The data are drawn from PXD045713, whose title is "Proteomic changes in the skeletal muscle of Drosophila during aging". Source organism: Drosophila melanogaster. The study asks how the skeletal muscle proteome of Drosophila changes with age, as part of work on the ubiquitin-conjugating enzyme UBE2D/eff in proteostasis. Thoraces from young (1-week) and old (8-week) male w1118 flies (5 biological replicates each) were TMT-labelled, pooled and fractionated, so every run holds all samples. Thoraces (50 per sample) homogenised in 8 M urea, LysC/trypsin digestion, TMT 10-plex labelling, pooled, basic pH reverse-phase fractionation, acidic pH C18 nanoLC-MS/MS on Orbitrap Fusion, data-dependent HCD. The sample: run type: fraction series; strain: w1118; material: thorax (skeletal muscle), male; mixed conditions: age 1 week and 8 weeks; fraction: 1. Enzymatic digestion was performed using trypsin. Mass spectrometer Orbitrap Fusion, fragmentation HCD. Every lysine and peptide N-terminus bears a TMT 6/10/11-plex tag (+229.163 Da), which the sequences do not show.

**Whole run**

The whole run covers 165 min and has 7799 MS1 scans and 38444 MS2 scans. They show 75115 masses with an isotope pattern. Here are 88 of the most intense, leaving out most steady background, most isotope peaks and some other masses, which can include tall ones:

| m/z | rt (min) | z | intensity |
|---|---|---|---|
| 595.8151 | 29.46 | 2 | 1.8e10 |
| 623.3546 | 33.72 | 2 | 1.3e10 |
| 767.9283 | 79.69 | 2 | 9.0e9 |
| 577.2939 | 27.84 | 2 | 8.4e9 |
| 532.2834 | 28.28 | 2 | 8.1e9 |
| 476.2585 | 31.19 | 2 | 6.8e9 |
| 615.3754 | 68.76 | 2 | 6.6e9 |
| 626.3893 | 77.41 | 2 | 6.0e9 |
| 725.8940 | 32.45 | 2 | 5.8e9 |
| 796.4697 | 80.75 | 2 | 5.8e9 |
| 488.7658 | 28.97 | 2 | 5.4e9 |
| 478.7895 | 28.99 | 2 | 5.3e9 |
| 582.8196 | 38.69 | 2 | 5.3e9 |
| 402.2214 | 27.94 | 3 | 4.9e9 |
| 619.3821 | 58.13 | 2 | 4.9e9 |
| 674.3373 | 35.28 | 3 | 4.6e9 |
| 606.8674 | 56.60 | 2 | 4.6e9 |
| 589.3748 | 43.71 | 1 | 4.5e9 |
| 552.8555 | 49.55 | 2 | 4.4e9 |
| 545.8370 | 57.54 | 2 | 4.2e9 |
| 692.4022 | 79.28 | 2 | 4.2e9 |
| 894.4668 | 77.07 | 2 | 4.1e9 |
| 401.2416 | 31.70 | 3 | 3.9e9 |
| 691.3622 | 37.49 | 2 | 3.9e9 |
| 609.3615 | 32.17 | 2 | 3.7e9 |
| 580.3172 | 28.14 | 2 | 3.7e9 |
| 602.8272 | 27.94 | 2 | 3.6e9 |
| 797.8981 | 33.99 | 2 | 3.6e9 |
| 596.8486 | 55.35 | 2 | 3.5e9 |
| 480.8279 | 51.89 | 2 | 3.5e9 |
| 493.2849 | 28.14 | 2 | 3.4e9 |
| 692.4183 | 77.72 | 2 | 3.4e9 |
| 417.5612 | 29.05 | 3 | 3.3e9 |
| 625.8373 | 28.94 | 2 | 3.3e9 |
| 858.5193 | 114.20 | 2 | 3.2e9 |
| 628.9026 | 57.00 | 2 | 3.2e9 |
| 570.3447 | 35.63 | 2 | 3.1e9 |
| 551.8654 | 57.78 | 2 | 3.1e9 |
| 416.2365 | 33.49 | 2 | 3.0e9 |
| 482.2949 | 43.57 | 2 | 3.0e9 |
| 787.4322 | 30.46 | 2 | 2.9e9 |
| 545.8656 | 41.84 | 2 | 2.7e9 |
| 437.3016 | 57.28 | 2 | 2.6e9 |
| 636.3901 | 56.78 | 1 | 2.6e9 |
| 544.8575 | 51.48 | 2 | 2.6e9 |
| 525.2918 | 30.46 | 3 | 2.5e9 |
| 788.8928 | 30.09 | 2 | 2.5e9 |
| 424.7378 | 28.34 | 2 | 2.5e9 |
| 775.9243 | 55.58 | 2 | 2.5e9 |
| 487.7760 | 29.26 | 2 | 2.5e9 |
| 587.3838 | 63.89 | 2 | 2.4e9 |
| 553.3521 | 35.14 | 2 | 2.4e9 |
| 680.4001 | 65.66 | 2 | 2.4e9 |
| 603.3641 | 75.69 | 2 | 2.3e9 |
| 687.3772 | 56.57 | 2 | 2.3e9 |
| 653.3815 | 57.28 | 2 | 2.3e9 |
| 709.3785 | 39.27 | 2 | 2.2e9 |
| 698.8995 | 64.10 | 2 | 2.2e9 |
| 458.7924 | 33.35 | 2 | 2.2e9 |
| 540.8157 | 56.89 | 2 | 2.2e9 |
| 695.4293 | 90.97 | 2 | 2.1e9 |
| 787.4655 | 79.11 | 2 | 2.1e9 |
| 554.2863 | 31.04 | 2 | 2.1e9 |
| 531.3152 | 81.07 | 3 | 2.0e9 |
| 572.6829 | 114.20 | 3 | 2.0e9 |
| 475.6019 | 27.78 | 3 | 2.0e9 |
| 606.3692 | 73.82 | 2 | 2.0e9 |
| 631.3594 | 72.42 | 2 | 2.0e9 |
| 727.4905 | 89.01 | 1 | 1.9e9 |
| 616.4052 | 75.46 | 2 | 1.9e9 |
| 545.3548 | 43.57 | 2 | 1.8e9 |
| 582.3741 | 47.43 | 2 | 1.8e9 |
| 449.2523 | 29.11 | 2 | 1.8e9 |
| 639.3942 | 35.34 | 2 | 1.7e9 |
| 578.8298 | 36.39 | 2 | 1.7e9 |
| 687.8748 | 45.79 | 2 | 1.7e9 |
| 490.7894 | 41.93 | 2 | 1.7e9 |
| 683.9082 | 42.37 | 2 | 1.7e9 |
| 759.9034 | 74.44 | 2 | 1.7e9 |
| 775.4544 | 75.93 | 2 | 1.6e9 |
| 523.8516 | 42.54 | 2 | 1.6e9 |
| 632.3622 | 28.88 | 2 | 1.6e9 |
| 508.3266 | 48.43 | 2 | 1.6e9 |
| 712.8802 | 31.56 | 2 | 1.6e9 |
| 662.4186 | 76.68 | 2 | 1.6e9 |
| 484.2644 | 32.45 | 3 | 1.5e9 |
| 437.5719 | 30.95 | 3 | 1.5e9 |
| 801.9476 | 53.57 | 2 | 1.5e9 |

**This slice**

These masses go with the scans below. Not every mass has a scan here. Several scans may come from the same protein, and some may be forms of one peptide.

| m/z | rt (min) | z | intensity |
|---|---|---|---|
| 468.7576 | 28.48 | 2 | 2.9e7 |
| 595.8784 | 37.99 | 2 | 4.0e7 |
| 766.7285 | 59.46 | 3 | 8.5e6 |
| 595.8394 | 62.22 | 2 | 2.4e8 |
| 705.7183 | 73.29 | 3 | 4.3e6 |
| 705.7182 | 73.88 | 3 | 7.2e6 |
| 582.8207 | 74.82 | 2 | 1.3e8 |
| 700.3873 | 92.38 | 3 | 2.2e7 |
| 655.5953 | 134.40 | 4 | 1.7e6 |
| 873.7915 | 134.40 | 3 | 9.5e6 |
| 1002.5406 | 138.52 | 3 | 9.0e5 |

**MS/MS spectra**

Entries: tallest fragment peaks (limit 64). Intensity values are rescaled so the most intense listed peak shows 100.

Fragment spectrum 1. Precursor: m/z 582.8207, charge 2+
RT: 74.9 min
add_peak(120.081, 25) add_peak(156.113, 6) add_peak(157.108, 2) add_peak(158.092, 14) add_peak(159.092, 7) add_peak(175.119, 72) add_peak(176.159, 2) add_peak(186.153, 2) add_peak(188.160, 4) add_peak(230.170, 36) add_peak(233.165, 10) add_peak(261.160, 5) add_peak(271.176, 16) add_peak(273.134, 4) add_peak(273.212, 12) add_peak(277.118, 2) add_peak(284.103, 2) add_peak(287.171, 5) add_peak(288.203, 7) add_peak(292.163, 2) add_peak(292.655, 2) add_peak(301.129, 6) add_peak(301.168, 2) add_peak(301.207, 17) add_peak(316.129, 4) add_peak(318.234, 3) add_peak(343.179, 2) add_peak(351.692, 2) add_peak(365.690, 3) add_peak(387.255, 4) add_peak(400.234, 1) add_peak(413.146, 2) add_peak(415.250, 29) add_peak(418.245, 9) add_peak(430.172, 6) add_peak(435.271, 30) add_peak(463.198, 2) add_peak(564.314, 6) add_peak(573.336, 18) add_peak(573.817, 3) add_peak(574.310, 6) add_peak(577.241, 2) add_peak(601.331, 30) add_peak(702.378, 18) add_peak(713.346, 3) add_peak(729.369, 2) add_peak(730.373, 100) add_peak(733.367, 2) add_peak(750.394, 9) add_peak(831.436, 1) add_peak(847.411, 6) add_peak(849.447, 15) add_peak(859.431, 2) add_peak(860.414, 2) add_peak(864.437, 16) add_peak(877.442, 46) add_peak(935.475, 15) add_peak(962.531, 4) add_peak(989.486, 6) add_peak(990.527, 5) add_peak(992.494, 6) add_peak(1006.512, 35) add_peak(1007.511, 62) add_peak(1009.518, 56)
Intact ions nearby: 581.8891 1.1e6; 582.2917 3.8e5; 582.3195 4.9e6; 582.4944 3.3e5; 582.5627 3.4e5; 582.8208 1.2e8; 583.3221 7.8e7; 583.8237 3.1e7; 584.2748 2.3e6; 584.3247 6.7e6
First choice: ANWEFLR 99%
Labelled peaks: 120.081 [imm. F], 157.108 [y1-H2O], 158.092 [y1-NH3], 159.092 [imm. W], 175.119 [y1], 230.170 [cleaved tag], 233.165 [int. FL-CO], 261.160 [int. FL], 271.176 [y2-NH3], 273.134 [int. NW-CO], 273.212 [a1], 277.118 [int. EF], 288.203 [y2], 301.129 [int. NW], 301.207 [b1], 316.129 [int. WE], 387.255 [a2], 415.250 [b2], 418.245 [y3-NH3], 430.172 [int. NWE], 435.271 [y3], 463.198 [int. WEF], 564.314 [y4], 573.336 [a3], 573.817 [prec-H2O++], 574.310 [prec-NH3++], 577.241 [int. NWEF], 601.331 [b3], 702.378 [a4], 713.346 [b4-NH3], 730.373 [b4], 733.367 [y5-NH3], 750.394 [y5], 847.411 [y6-NH3], 849.447 [a5], 859.431 [b5-H2O], 860.414 [b5-NH3], 864.437 [y6], 877.442 [b5], 962.531 [a6], 990.527 [b6]

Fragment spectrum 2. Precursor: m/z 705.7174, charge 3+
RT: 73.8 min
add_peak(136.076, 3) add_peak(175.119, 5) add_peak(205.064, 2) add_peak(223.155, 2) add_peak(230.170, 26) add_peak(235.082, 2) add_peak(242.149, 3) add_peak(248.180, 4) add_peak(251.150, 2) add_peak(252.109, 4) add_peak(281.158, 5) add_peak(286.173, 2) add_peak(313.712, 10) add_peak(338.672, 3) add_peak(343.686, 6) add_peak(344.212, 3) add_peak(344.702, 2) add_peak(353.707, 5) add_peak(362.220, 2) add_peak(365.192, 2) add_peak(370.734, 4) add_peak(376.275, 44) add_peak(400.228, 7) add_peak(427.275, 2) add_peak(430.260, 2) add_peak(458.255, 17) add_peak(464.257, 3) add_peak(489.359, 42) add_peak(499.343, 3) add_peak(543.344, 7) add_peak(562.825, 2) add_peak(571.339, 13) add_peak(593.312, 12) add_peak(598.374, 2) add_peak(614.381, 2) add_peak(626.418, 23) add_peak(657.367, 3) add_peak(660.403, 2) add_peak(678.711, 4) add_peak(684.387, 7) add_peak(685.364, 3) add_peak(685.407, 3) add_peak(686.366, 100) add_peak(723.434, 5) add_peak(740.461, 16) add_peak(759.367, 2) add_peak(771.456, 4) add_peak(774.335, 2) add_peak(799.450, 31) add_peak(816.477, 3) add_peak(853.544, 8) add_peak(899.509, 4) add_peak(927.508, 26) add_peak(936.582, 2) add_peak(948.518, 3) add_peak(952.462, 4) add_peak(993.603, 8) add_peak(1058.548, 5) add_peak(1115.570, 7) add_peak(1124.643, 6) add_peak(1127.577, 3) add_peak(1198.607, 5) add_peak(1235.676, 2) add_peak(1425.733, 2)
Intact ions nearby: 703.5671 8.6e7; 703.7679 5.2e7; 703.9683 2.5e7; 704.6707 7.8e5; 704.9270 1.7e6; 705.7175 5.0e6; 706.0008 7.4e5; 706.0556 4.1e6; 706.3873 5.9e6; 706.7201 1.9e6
First choice: GGNIDIQMGM[Oxidation]LNHLK 98%
Labelled peaks: 205.064 [int. GM[Oxidation]], 223.155 [int. HL-CO], 230.170 [cleaved tag], 242.149 [int. IQ], 251.150 [int. HL], 252.109 [int. NH], 313.712 [y3++], 344.212 [b2], 362.220 [y4-NH3++], 365.192 [int. LNH], 370.734 [y4++], 376.275 [y1], 427.275 [y5++], 430.260 [a3], 458.255 [b3], 489.359 [y2], 543.344 [a4], 571.339 [b4], 626.418 [y3], 684.387 [prec-CH4SO+++], 686.366 [b5], 723.434 [y4-NH3], 740.461 [y4], 771.456 [a6], 799.450 [b6], 853.544 [y5], 899.509 [a7], 927.508 [b7], 936.582 [y6-CH4SO], 993.603 [y7-CH4SO], 1058.548 [b8], 1115.570 [b9], 1124.643 [y8-CH4SO], 1198.607 [b10-CH4SO], 1425.733 [b12-CH4SO]

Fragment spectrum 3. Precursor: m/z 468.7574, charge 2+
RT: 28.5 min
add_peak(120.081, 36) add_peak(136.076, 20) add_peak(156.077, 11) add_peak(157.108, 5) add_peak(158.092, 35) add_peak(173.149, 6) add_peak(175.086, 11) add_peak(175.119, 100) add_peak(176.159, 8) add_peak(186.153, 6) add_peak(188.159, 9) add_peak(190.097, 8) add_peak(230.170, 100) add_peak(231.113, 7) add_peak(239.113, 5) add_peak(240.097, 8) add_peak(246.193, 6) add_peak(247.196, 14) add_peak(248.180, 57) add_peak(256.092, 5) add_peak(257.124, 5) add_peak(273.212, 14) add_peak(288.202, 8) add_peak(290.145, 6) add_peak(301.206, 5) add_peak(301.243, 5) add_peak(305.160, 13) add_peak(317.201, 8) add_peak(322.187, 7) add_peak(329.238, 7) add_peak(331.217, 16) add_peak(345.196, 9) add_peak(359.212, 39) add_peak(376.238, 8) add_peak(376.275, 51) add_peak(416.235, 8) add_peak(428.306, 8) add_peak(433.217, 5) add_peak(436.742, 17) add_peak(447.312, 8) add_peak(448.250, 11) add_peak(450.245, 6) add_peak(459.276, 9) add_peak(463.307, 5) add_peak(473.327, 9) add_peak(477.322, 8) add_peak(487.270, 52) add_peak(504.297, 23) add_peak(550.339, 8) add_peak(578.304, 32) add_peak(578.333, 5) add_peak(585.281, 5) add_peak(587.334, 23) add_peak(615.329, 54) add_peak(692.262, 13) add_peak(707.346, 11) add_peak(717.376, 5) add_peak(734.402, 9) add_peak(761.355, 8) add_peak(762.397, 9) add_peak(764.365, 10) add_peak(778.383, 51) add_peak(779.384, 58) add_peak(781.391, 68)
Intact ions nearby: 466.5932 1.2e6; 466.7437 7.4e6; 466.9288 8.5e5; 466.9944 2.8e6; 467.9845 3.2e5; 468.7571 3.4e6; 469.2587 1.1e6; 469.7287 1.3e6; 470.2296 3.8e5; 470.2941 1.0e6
First choice: DAAGAFR 50%
Labelled peaks: 120.081 [imm. F], 157.108 [y1-H2O], 158.092 [y1-NH3], 175.119 [y1], 230.170 [cleaved tag], 305.160 [y2-NH3], 317.201 [a1], 322.187 [y2], 345.196 [b1], 416.235 [b2], 433.217 [y4-NH3], 450.245 [y4], 459.276 [a3], 487.270 [b3], 587.334 [a5], 615.329 [b5], 734.402 [a6], 762.397 [b6]

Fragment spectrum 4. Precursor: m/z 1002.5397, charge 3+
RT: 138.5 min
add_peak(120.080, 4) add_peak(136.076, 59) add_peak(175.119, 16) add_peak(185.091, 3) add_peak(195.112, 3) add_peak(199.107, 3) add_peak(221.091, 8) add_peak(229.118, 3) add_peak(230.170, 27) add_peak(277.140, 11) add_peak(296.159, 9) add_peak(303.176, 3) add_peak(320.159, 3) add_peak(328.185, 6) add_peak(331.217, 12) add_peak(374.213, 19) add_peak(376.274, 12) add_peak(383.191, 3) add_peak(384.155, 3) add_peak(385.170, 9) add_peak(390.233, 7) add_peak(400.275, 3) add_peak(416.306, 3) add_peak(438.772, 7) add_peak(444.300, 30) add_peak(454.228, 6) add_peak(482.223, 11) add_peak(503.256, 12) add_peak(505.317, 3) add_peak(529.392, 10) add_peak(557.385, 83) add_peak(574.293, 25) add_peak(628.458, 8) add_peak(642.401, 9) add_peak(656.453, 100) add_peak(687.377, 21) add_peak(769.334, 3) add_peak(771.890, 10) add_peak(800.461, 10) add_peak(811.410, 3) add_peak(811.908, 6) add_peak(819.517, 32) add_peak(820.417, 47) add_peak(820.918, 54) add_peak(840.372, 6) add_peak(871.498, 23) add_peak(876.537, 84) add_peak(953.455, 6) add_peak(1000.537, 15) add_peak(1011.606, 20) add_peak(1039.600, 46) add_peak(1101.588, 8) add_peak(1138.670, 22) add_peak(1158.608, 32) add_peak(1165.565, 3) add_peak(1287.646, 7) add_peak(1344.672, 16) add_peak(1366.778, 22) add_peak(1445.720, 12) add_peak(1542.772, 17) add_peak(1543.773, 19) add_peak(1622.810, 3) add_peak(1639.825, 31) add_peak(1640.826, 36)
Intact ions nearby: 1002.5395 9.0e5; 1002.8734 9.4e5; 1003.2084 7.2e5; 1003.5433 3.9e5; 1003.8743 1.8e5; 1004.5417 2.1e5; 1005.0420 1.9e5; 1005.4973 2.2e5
First choice: TLLVYGYVLDPPTGEGTEALLAEAQR 99%
Labelled peaks: 136.076 [imm. Y], 175.119 [y1], 195.112 [int. PP], 199.107 [int. PT], 221.091 [int. YG], 229.118 [int. LD], 230.170 [cleaved tag], 296.159 [int. PPT], 303.176 [y2], 320.159 [int. VYG], 328.185 [int. VLD], 331.217 [b1], 374.213 [y3], 384.155 [int. YGY], 385.170 [int. PTGE], 416.306 [a2], 444.300 [b2], 482.223 [int. PPTGE], 503.256 [y4], 529.392 [a3], 557.385 [b3], 574.293 [y5], 628.458 [a4], 656.453 [b4], 687.377 [y6], 771.890 [y15++], 800.461 [y7], 811.410 [y16-H2O++], 811.908 [y16-NH3++], 819.517 [b5], 820.417 [y16++], 820.918 [y16++ M+1], 871.498 [y8], 876.537 [b6], 1000.537 [y9], 1011.606 [a7], 1039.600 [b7], 1101.588 [y10], 1138.670 [b8], 1158.608 [y11], 1287.646 [y12], 1344.672 [y13], 1366.778 [b10], 1445.720 [y14], 1542.772 [y15], 1543.773 [y15 M+1], 1622.810 [y16-NH3], 1639.825 [y16], 1640.826 [y16 M+1]

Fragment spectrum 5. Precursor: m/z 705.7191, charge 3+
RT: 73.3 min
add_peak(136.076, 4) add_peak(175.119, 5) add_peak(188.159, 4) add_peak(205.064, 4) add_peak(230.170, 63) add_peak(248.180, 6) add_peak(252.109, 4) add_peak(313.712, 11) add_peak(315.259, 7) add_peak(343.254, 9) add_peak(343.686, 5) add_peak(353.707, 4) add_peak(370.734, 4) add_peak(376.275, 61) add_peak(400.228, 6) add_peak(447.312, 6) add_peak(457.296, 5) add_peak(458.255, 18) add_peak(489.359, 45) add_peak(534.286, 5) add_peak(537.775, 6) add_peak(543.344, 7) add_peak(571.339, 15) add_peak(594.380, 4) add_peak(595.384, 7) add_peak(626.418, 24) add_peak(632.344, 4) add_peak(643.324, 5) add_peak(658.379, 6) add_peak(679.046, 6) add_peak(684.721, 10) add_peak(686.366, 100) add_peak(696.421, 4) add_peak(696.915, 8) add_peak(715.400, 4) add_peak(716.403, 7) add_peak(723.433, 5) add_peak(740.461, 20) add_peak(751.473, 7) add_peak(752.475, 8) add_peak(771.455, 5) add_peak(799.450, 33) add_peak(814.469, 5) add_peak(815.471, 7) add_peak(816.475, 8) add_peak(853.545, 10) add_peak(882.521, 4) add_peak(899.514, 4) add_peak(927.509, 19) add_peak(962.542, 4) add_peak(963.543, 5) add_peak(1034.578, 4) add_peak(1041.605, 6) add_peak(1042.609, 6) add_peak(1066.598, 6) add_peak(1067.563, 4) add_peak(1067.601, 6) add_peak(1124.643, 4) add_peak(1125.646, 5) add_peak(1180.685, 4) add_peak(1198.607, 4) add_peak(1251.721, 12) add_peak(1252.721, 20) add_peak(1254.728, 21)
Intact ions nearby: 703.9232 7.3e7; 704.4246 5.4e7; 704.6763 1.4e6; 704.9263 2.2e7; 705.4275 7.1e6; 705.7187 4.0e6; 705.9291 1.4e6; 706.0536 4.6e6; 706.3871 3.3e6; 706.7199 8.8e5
Same precursor as scan 2. A modification may sit on another residue here, which would move the fragments between the two sites. Recurring here: scan 2's b7, y1, y2, y3, y3++, y4, y4++ and y5.
First choice: GGNIDIQM[Oxidation]GMLNHLK 98%
Labelled peaks: 205.064 [int. M[Oxidation]G], 230.170 [cleaved tag], 252.109 [int. NH], 313.712 [y3++], 370.734 [y4++], 376.275 [y1], 458.255 [b3], 489.359 [y2], 543.344 [a4], 571.339 [b4], 626.418 [y3], 686.366 [b5], 715.400 [y10++], 723.433 [y4-NH3], 740.461 [y4], 771.455 [a6], 799.450 [b6], 853.545 [y5], 899.514 [a7], 927.509 [b7], 1041.605 [y7], 1042.609 [y7 M+1], 1067.563 [b9-CH4SO], 1124.643 [y8-CH4SO], 1125.646 [y8-CH4SO M+1], 1198.607 [b10-CH4SO]

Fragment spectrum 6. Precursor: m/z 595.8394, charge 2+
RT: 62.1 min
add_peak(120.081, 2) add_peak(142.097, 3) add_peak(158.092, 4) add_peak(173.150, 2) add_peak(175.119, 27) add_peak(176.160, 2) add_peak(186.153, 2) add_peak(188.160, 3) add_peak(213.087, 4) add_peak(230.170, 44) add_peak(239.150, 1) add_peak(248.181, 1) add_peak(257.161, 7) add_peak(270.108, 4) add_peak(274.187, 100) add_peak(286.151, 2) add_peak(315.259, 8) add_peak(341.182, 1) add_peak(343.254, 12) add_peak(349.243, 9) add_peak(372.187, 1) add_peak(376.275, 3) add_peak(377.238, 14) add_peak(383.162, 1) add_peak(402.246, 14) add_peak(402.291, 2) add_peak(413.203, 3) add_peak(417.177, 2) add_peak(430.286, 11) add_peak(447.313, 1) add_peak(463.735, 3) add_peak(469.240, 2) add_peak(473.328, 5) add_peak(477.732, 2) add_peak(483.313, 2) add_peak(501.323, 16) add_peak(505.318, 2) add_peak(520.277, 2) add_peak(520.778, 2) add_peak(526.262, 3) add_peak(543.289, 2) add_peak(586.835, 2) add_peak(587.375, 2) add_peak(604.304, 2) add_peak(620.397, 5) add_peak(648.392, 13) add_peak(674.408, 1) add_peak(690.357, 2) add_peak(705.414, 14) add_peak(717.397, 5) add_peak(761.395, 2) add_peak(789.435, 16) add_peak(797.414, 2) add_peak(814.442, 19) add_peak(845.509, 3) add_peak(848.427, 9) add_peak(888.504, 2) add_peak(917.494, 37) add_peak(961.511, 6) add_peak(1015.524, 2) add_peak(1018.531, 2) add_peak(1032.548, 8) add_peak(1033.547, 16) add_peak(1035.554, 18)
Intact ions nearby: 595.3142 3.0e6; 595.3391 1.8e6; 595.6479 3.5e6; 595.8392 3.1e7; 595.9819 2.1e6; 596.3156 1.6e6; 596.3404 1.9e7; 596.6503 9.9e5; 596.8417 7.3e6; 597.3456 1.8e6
First choice: LSAFGPDVR 99%
Labelled peaks: 120.081 [imm. F], 158.092 [y1-NH3], 175.119 [y1], 213.087 [int. PD], 230.170 [cleaved tag], 257.161 [y2-NH3], 270.108 [int. GPD], 274.187 [y2], 315.259 [a1], 343.254 [b1], 372.187 [y3-NH3], 402.291 [a2], 417.177 [int. FGPD], 430.286 [b2], 469.240 [y4-NH3], 473.328 [a3], 483.313 [b3-H2O], 501.323 [b3], 526.262 [y5-NH3], 543.289 [y5], 586.835 [prec-H2O++], 620.397 [a4], 648.392 [b4], 690.357 [y6], 705.414 [b5], 761.395 [y7], 848.427 [y8], 917.494 [b7]

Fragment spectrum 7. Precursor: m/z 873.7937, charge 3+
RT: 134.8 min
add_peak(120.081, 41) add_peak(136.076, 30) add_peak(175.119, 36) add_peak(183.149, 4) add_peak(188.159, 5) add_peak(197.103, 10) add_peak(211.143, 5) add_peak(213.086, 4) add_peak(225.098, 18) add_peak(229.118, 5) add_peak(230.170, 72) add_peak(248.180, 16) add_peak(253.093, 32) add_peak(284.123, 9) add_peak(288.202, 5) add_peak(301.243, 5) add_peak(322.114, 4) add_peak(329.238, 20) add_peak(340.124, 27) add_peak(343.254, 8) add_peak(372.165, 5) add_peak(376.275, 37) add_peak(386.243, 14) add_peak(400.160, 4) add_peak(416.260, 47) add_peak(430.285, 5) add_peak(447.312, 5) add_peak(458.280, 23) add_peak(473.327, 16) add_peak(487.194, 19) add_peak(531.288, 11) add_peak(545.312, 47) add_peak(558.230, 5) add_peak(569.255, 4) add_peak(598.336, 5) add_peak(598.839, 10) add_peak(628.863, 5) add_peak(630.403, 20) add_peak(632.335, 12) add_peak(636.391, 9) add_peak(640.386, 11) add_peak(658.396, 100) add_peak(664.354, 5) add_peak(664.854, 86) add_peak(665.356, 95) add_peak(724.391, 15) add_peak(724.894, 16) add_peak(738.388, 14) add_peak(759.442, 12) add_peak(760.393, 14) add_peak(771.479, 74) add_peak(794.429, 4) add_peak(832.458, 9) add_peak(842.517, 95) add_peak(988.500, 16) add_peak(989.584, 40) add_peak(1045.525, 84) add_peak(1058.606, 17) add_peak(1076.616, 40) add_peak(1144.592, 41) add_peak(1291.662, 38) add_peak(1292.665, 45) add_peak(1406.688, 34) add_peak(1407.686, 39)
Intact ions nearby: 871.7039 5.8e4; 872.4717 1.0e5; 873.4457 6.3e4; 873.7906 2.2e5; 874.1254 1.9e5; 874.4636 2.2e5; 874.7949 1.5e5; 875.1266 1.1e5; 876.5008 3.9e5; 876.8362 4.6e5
First choice: VESIIAFSHDFVGDLQTDQLR 99%
Labelled peaks: 120.081 [imm. F], 175.119 [y1], 197.103 [int. SH-CO], 225.098 [int. SH], 229.118 [int. DL], 230.170 [cleaved tag], 253.093 [int. HD], 288.202 [y2], 301.243 [a1], 322.114 [int. SHD-H2O], 329.238 [b1], 340.124 [int. SHD], 372.165 [int. FSH], 400.160 [int. HDF], 416.260 [y3], 430.285 [a2], 458.280 [b2], 487.194 [int. FSHD], 531.288 [y4], 545.312 [b3], 598.336 [b9-H2O++], 630.403 [a4], 632.335 [y5], 640.386 [b4-H2O], 658.396 [b4], 664.854 [b10++], 665.356 [b10++ M+1], 738.388 [b11++], 760.393 [y6], 771.479 [b5], 842.517 [b6], 988.500 [y8], 989.584 [b7], 1045.525 [y9], 1058.606 [b8-H2O], 1076.616 [b8], 1144.592 [y10], 1291.662 [y11], 1292.665 [y11 M+1], 1406.688 [y12], 1407.686 [y12 M+1]

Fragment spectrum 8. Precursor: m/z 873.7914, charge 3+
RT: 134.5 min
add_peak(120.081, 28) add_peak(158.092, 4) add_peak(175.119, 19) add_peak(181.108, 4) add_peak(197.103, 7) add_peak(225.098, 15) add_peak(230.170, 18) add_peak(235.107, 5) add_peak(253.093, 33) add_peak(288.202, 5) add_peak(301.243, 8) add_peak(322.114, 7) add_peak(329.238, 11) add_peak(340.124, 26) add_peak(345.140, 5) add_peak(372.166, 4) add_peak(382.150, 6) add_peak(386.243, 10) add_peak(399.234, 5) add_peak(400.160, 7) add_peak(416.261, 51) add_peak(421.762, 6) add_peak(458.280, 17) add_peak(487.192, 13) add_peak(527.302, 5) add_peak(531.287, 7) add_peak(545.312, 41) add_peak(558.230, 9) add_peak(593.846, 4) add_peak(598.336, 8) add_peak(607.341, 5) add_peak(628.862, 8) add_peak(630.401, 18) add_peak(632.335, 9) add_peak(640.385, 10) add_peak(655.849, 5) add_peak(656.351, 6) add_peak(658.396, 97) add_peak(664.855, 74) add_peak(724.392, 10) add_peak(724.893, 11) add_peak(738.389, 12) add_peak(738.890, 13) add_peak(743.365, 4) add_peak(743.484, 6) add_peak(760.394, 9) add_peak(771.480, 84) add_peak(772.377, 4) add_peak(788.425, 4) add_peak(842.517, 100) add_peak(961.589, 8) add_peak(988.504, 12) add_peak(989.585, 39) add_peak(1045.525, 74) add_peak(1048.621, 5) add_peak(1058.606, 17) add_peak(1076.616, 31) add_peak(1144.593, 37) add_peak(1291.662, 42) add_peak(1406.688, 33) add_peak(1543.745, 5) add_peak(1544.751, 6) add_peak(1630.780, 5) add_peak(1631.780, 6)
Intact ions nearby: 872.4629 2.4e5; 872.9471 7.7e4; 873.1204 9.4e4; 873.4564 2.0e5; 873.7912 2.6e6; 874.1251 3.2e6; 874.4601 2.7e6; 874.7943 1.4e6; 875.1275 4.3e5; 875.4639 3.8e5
Same precursor as scan 7 and at about the same time. Shared peaks include that scan's y4, y5, y6, y8, y9, y10, y11 and y12.
First choice: VESIIAFSHDFVGDLQTDQLR 99%
Labelled peaks: 120.081 [imm. F], 158.092 [y1-NH3], 175.119 [y1], 197.103 [int. SH-CO], 225.098 [int. SH], 230.170 [cleaved tag], 235.107 [int. FS], 253.093 [int. HD], 288.202 [y2], 301.243 [a1], 322.114 [int. SHD-H2O], 329.238 [b1], 340.124 [int. SHD], 345.140 [int. QTD], 372.166 [int. FSH], 399.234 [y3-NH3], 400.160 [int. HDF], 416.261 [y3], 458.280 [b2], 487.192 [int. FSHD], 527.302 [b3-H2O], 531.287 [y4], 545.312 [b3], 598.336 [b9-H2O++], 607.341 [b9++], 630.401 [a4], 632.335 [y5], 640.385 [b4-H2O], 655.849 [b10-H2O++], 656.351 [b10-H2O++ M+1], 658.396 [b4], 664.855 [b10++], 738.389 [b11++], 738.890 [b11++ M+1], 743.365 [y6-NH3], 743.484 [a5], 760.394 [y6], 771.480 [b5], 772.377 [y13++], 842.517 [b6], 961.589 [a7], 988.504 [y8], 989.585 [b7], 1045.525 [y9], 1048.621 [a8], 1058.606 [b8-H2O], 1076.616 [b8], 1144.593 [y10], 1291.662 [y11], 1406.688 [y12], 1543.745 [y13], 1544.751 [y13 M+1], 1630.780 [y14], 1631.780 [y14 M+1]

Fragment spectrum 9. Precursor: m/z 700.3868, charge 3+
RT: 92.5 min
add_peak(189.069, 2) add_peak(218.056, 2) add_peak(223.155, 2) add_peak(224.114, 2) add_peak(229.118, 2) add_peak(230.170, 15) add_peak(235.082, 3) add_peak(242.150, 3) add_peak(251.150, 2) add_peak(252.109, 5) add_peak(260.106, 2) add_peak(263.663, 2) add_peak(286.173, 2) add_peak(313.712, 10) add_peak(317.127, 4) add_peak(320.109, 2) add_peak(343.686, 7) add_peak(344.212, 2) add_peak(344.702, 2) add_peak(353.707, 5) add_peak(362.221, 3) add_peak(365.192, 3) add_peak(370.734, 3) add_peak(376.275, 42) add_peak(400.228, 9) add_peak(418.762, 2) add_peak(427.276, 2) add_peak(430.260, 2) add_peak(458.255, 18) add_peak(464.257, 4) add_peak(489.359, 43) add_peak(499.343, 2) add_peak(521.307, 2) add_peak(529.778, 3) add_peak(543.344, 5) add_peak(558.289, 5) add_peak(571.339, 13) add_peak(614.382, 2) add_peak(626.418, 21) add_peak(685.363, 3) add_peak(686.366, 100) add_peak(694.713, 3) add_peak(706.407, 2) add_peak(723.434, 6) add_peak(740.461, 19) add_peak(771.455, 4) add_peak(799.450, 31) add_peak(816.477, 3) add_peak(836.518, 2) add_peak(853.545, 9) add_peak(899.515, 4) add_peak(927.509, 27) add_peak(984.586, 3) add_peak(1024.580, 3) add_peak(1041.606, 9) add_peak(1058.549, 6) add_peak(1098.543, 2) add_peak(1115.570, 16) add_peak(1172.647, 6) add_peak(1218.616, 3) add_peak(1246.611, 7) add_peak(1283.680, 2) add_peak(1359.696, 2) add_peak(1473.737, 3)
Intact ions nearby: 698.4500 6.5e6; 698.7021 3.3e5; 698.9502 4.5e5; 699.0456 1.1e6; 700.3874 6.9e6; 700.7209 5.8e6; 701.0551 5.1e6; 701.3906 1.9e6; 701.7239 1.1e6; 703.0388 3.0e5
Relative to scan 2, the neutral mass is about 15.99 Da lighter. The peaks in common include scan 2's y1, y2, y3, y3++, y4, y4++, y5 and y5++.
First choice: GGNIDIQMGMLNHLK 99%
Labelled peaks: 189.069 [int. MG], 223.155 [int. HL-CO], 224.114 [int. NH-CO], 229.118 [int. ID], 230.170 [cleaved tag], 242.150 [int. IQ], 251.150 [int. HL], 252.109 [int. NH], 260.106 [int. QM], 313.712 [y3++], 317.127 [int. QMG], 320.109 [int. MGM], 344.212 [b2], 362.221 [y4-NH3++], 365.192 [int. LNH], 370.734 [y4++], 376.275 [y1], 418.762 [y5-NH3++], 427.276 [y5++], 430.260 [a3], 458.255 [b3], 489.359 [y2], 521.307 [y7++], 543.344 [a4], 571.339 [b4], 626.418 [y3], 686.366 [b5], 694.713 [prec-NH3+++], 723.434 [y4-NH3], 740.461 [y4], 771.455 [a6], 799.450 [b6], 836.518 [y5-NH3], 853.545 [y5], 899.515 [a7], 927.509 [b7], 984.586 [y6], 1024.580 [y7-NH3], 1041.606 [y7], 1058.549 [b8], 1098.543 [b9-NH3], 1115.570 [b9], 1172.647 [y8], 1218.616 [a10], 1246.611 [b10], 1283.680 [y9-NH3], 1359.696 [b11], 1473.737 [b12]

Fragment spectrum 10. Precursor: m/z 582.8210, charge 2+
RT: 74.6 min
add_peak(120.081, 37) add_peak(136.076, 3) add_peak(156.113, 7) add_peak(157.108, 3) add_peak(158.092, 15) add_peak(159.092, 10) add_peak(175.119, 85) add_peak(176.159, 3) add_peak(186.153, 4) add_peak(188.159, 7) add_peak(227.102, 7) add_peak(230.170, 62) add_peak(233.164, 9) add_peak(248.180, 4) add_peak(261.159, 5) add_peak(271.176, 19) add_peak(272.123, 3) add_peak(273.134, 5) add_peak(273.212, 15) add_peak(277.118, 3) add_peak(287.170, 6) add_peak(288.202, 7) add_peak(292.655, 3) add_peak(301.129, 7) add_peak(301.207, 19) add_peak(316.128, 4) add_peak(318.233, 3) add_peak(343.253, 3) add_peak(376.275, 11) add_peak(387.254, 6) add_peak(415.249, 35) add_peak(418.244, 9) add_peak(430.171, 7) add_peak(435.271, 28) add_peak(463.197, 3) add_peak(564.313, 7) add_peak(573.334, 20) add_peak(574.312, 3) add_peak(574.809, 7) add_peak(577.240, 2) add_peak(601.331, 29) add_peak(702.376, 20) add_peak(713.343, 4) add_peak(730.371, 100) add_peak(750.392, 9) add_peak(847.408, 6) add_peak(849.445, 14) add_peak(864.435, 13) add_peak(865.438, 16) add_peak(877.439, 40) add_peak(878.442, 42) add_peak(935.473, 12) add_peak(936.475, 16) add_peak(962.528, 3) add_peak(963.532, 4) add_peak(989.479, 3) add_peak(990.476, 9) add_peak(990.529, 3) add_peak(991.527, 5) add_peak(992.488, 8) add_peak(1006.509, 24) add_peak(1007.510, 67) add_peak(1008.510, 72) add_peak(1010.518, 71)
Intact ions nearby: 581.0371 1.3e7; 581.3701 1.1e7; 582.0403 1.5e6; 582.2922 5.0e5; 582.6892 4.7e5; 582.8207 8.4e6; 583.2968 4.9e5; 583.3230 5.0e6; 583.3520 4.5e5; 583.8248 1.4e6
Same precursor as scan 1 and at about the same time. The peaks in common include scan 1's b5, b6, y1, y2, y3, y4, y5 and y6.
First choice: ANWEFLR 99%
Labelled peaks: 120.081 [imm. F], 157.108 [y1-H2O], 158.092 [y1-NH3], 159.092 [imm. W], 175.119 [y1], 230.170 [cleaved tag], 233.164 [int. FL-CO], 261.159 [int. FL], 271.176 [y2-NH3], 273.134 [int. NW-CO], 273.212 [a1], 277.118 [int. EF], 288.202 [y2], 301.129 [int. NW], 301.207 [b1], 316.128 [int. WE], 387.254 [a2], 415.249 [b2], 418.244 [y3-NH3], 430.171 [int. NWE], 435.271 [y3], 463.197 [int. WEF], 564.313 [y4], 573.334 [a3], 574.312 [prec-NH3++], 577.240 [int. NWEF], 601.331 [b3], 702.376 [a4], 713.343 [b4-NH3], 730.371 [b4], 750.392 [y5], 847.408 [y6-NH3], 849.445 [a5], 864.435 [y6], 877.439 [b5], 878.442 [b5 M+1], 962.528 [a6], 990.529 [b6]

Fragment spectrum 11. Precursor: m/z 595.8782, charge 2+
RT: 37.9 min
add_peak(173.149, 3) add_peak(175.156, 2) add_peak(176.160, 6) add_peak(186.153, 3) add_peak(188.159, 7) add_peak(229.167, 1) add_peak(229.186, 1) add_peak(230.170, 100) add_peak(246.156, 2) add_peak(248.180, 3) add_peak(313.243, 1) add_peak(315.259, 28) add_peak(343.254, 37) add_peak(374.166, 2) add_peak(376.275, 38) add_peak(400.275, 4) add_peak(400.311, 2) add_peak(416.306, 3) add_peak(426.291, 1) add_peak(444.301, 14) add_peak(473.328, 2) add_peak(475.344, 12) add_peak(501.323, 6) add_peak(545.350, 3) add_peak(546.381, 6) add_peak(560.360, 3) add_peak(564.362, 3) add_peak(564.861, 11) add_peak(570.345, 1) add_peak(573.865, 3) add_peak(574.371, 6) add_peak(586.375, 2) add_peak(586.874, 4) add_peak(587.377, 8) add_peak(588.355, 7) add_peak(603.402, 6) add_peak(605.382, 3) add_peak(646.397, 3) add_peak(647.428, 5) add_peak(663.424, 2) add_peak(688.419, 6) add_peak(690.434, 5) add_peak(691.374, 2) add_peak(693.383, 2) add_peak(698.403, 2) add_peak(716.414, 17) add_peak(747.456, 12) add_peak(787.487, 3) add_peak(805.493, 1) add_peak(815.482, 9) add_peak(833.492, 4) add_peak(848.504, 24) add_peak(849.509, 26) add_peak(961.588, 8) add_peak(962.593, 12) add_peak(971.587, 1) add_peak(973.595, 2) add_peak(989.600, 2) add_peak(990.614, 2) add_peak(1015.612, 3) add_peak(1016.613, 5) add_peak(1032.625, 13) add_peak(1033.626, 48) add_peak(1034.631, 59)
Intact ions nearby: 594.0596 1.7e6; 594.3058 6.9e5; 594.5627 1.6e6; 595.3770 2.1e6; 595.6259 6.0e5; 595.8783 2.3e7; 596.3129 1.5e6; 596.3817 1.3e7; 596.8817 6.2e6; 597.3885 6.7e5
First choice: LTGSQVK 99%
Labelled peaks: 230.170 [cleaved tag], 315.259 [a1], 343.254 [b1], 374.166 [int. TGSQ], 376.275 [y1], 416.306 [a2], 426.291 [b2-H2O], 444.301 [b2], 473.328 [a3], 475.344 [y2], 501.323 [b3], 560.360 [a4], 570.345 [b4-H2O], 586.375 [y3-NH3], 586.874 [prec-H2O++], 588.355 [b4], 603.402 [y3], 688.419 [a5], 690.434 [y4], 698.403 [b5-H2O], 716.414 [b5], 747.456 [y5], 787.487 [a6], 815.482 [b6], 848.504 [y6], 849.509 [y6 M+1]

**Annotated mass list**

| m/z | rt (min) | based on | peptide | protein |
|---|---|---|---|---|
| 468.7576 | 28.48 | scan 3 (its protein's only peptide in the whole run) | DAAGAFR (uncertain) | Cad89D, if the peptide is right (rests on one peptide) |
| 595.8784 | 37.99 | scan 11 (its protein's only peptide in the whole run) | LTGSQVK | Nubpl (rests on one peptide) |
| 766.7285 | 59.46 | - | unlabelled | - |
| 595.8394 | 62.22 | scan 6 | LSAFGPDVR | RyR |
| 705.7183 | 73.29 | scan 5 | GGNIDIQM[Oxidation]GMLNHLK | RyR |
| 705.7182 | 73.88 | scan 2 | GGNIDIQMGM[Oxidation]LNHLK | RyR |
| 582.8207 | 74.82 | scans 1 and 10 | ANWEFLR | RyR |
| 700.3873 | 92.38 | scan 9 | GGNIDIQMGMLNHLK | RyR |
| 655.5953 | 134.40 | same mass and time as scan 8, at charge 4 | VESIIAFSHDFVGDLQTDQLR | RyR |
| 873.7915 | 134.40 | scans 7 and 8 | VESIIAFSHDFVGDLQTDQLR | RyR |
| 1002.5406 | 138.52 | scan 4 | TLLVYGYVLDPPTGEGTEALLAEAQR | RyR |

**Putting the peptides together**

- Scans 1, 2, 4, 5, 6, 7, 8, 9 and 10: 5 peptides of Ryanodine receptor (RyR, Q24498). These scans cover residues 1047-1072, 1292-1298, 2017-2037, 3158-3166 and 3943-3957 of its 5127 residues.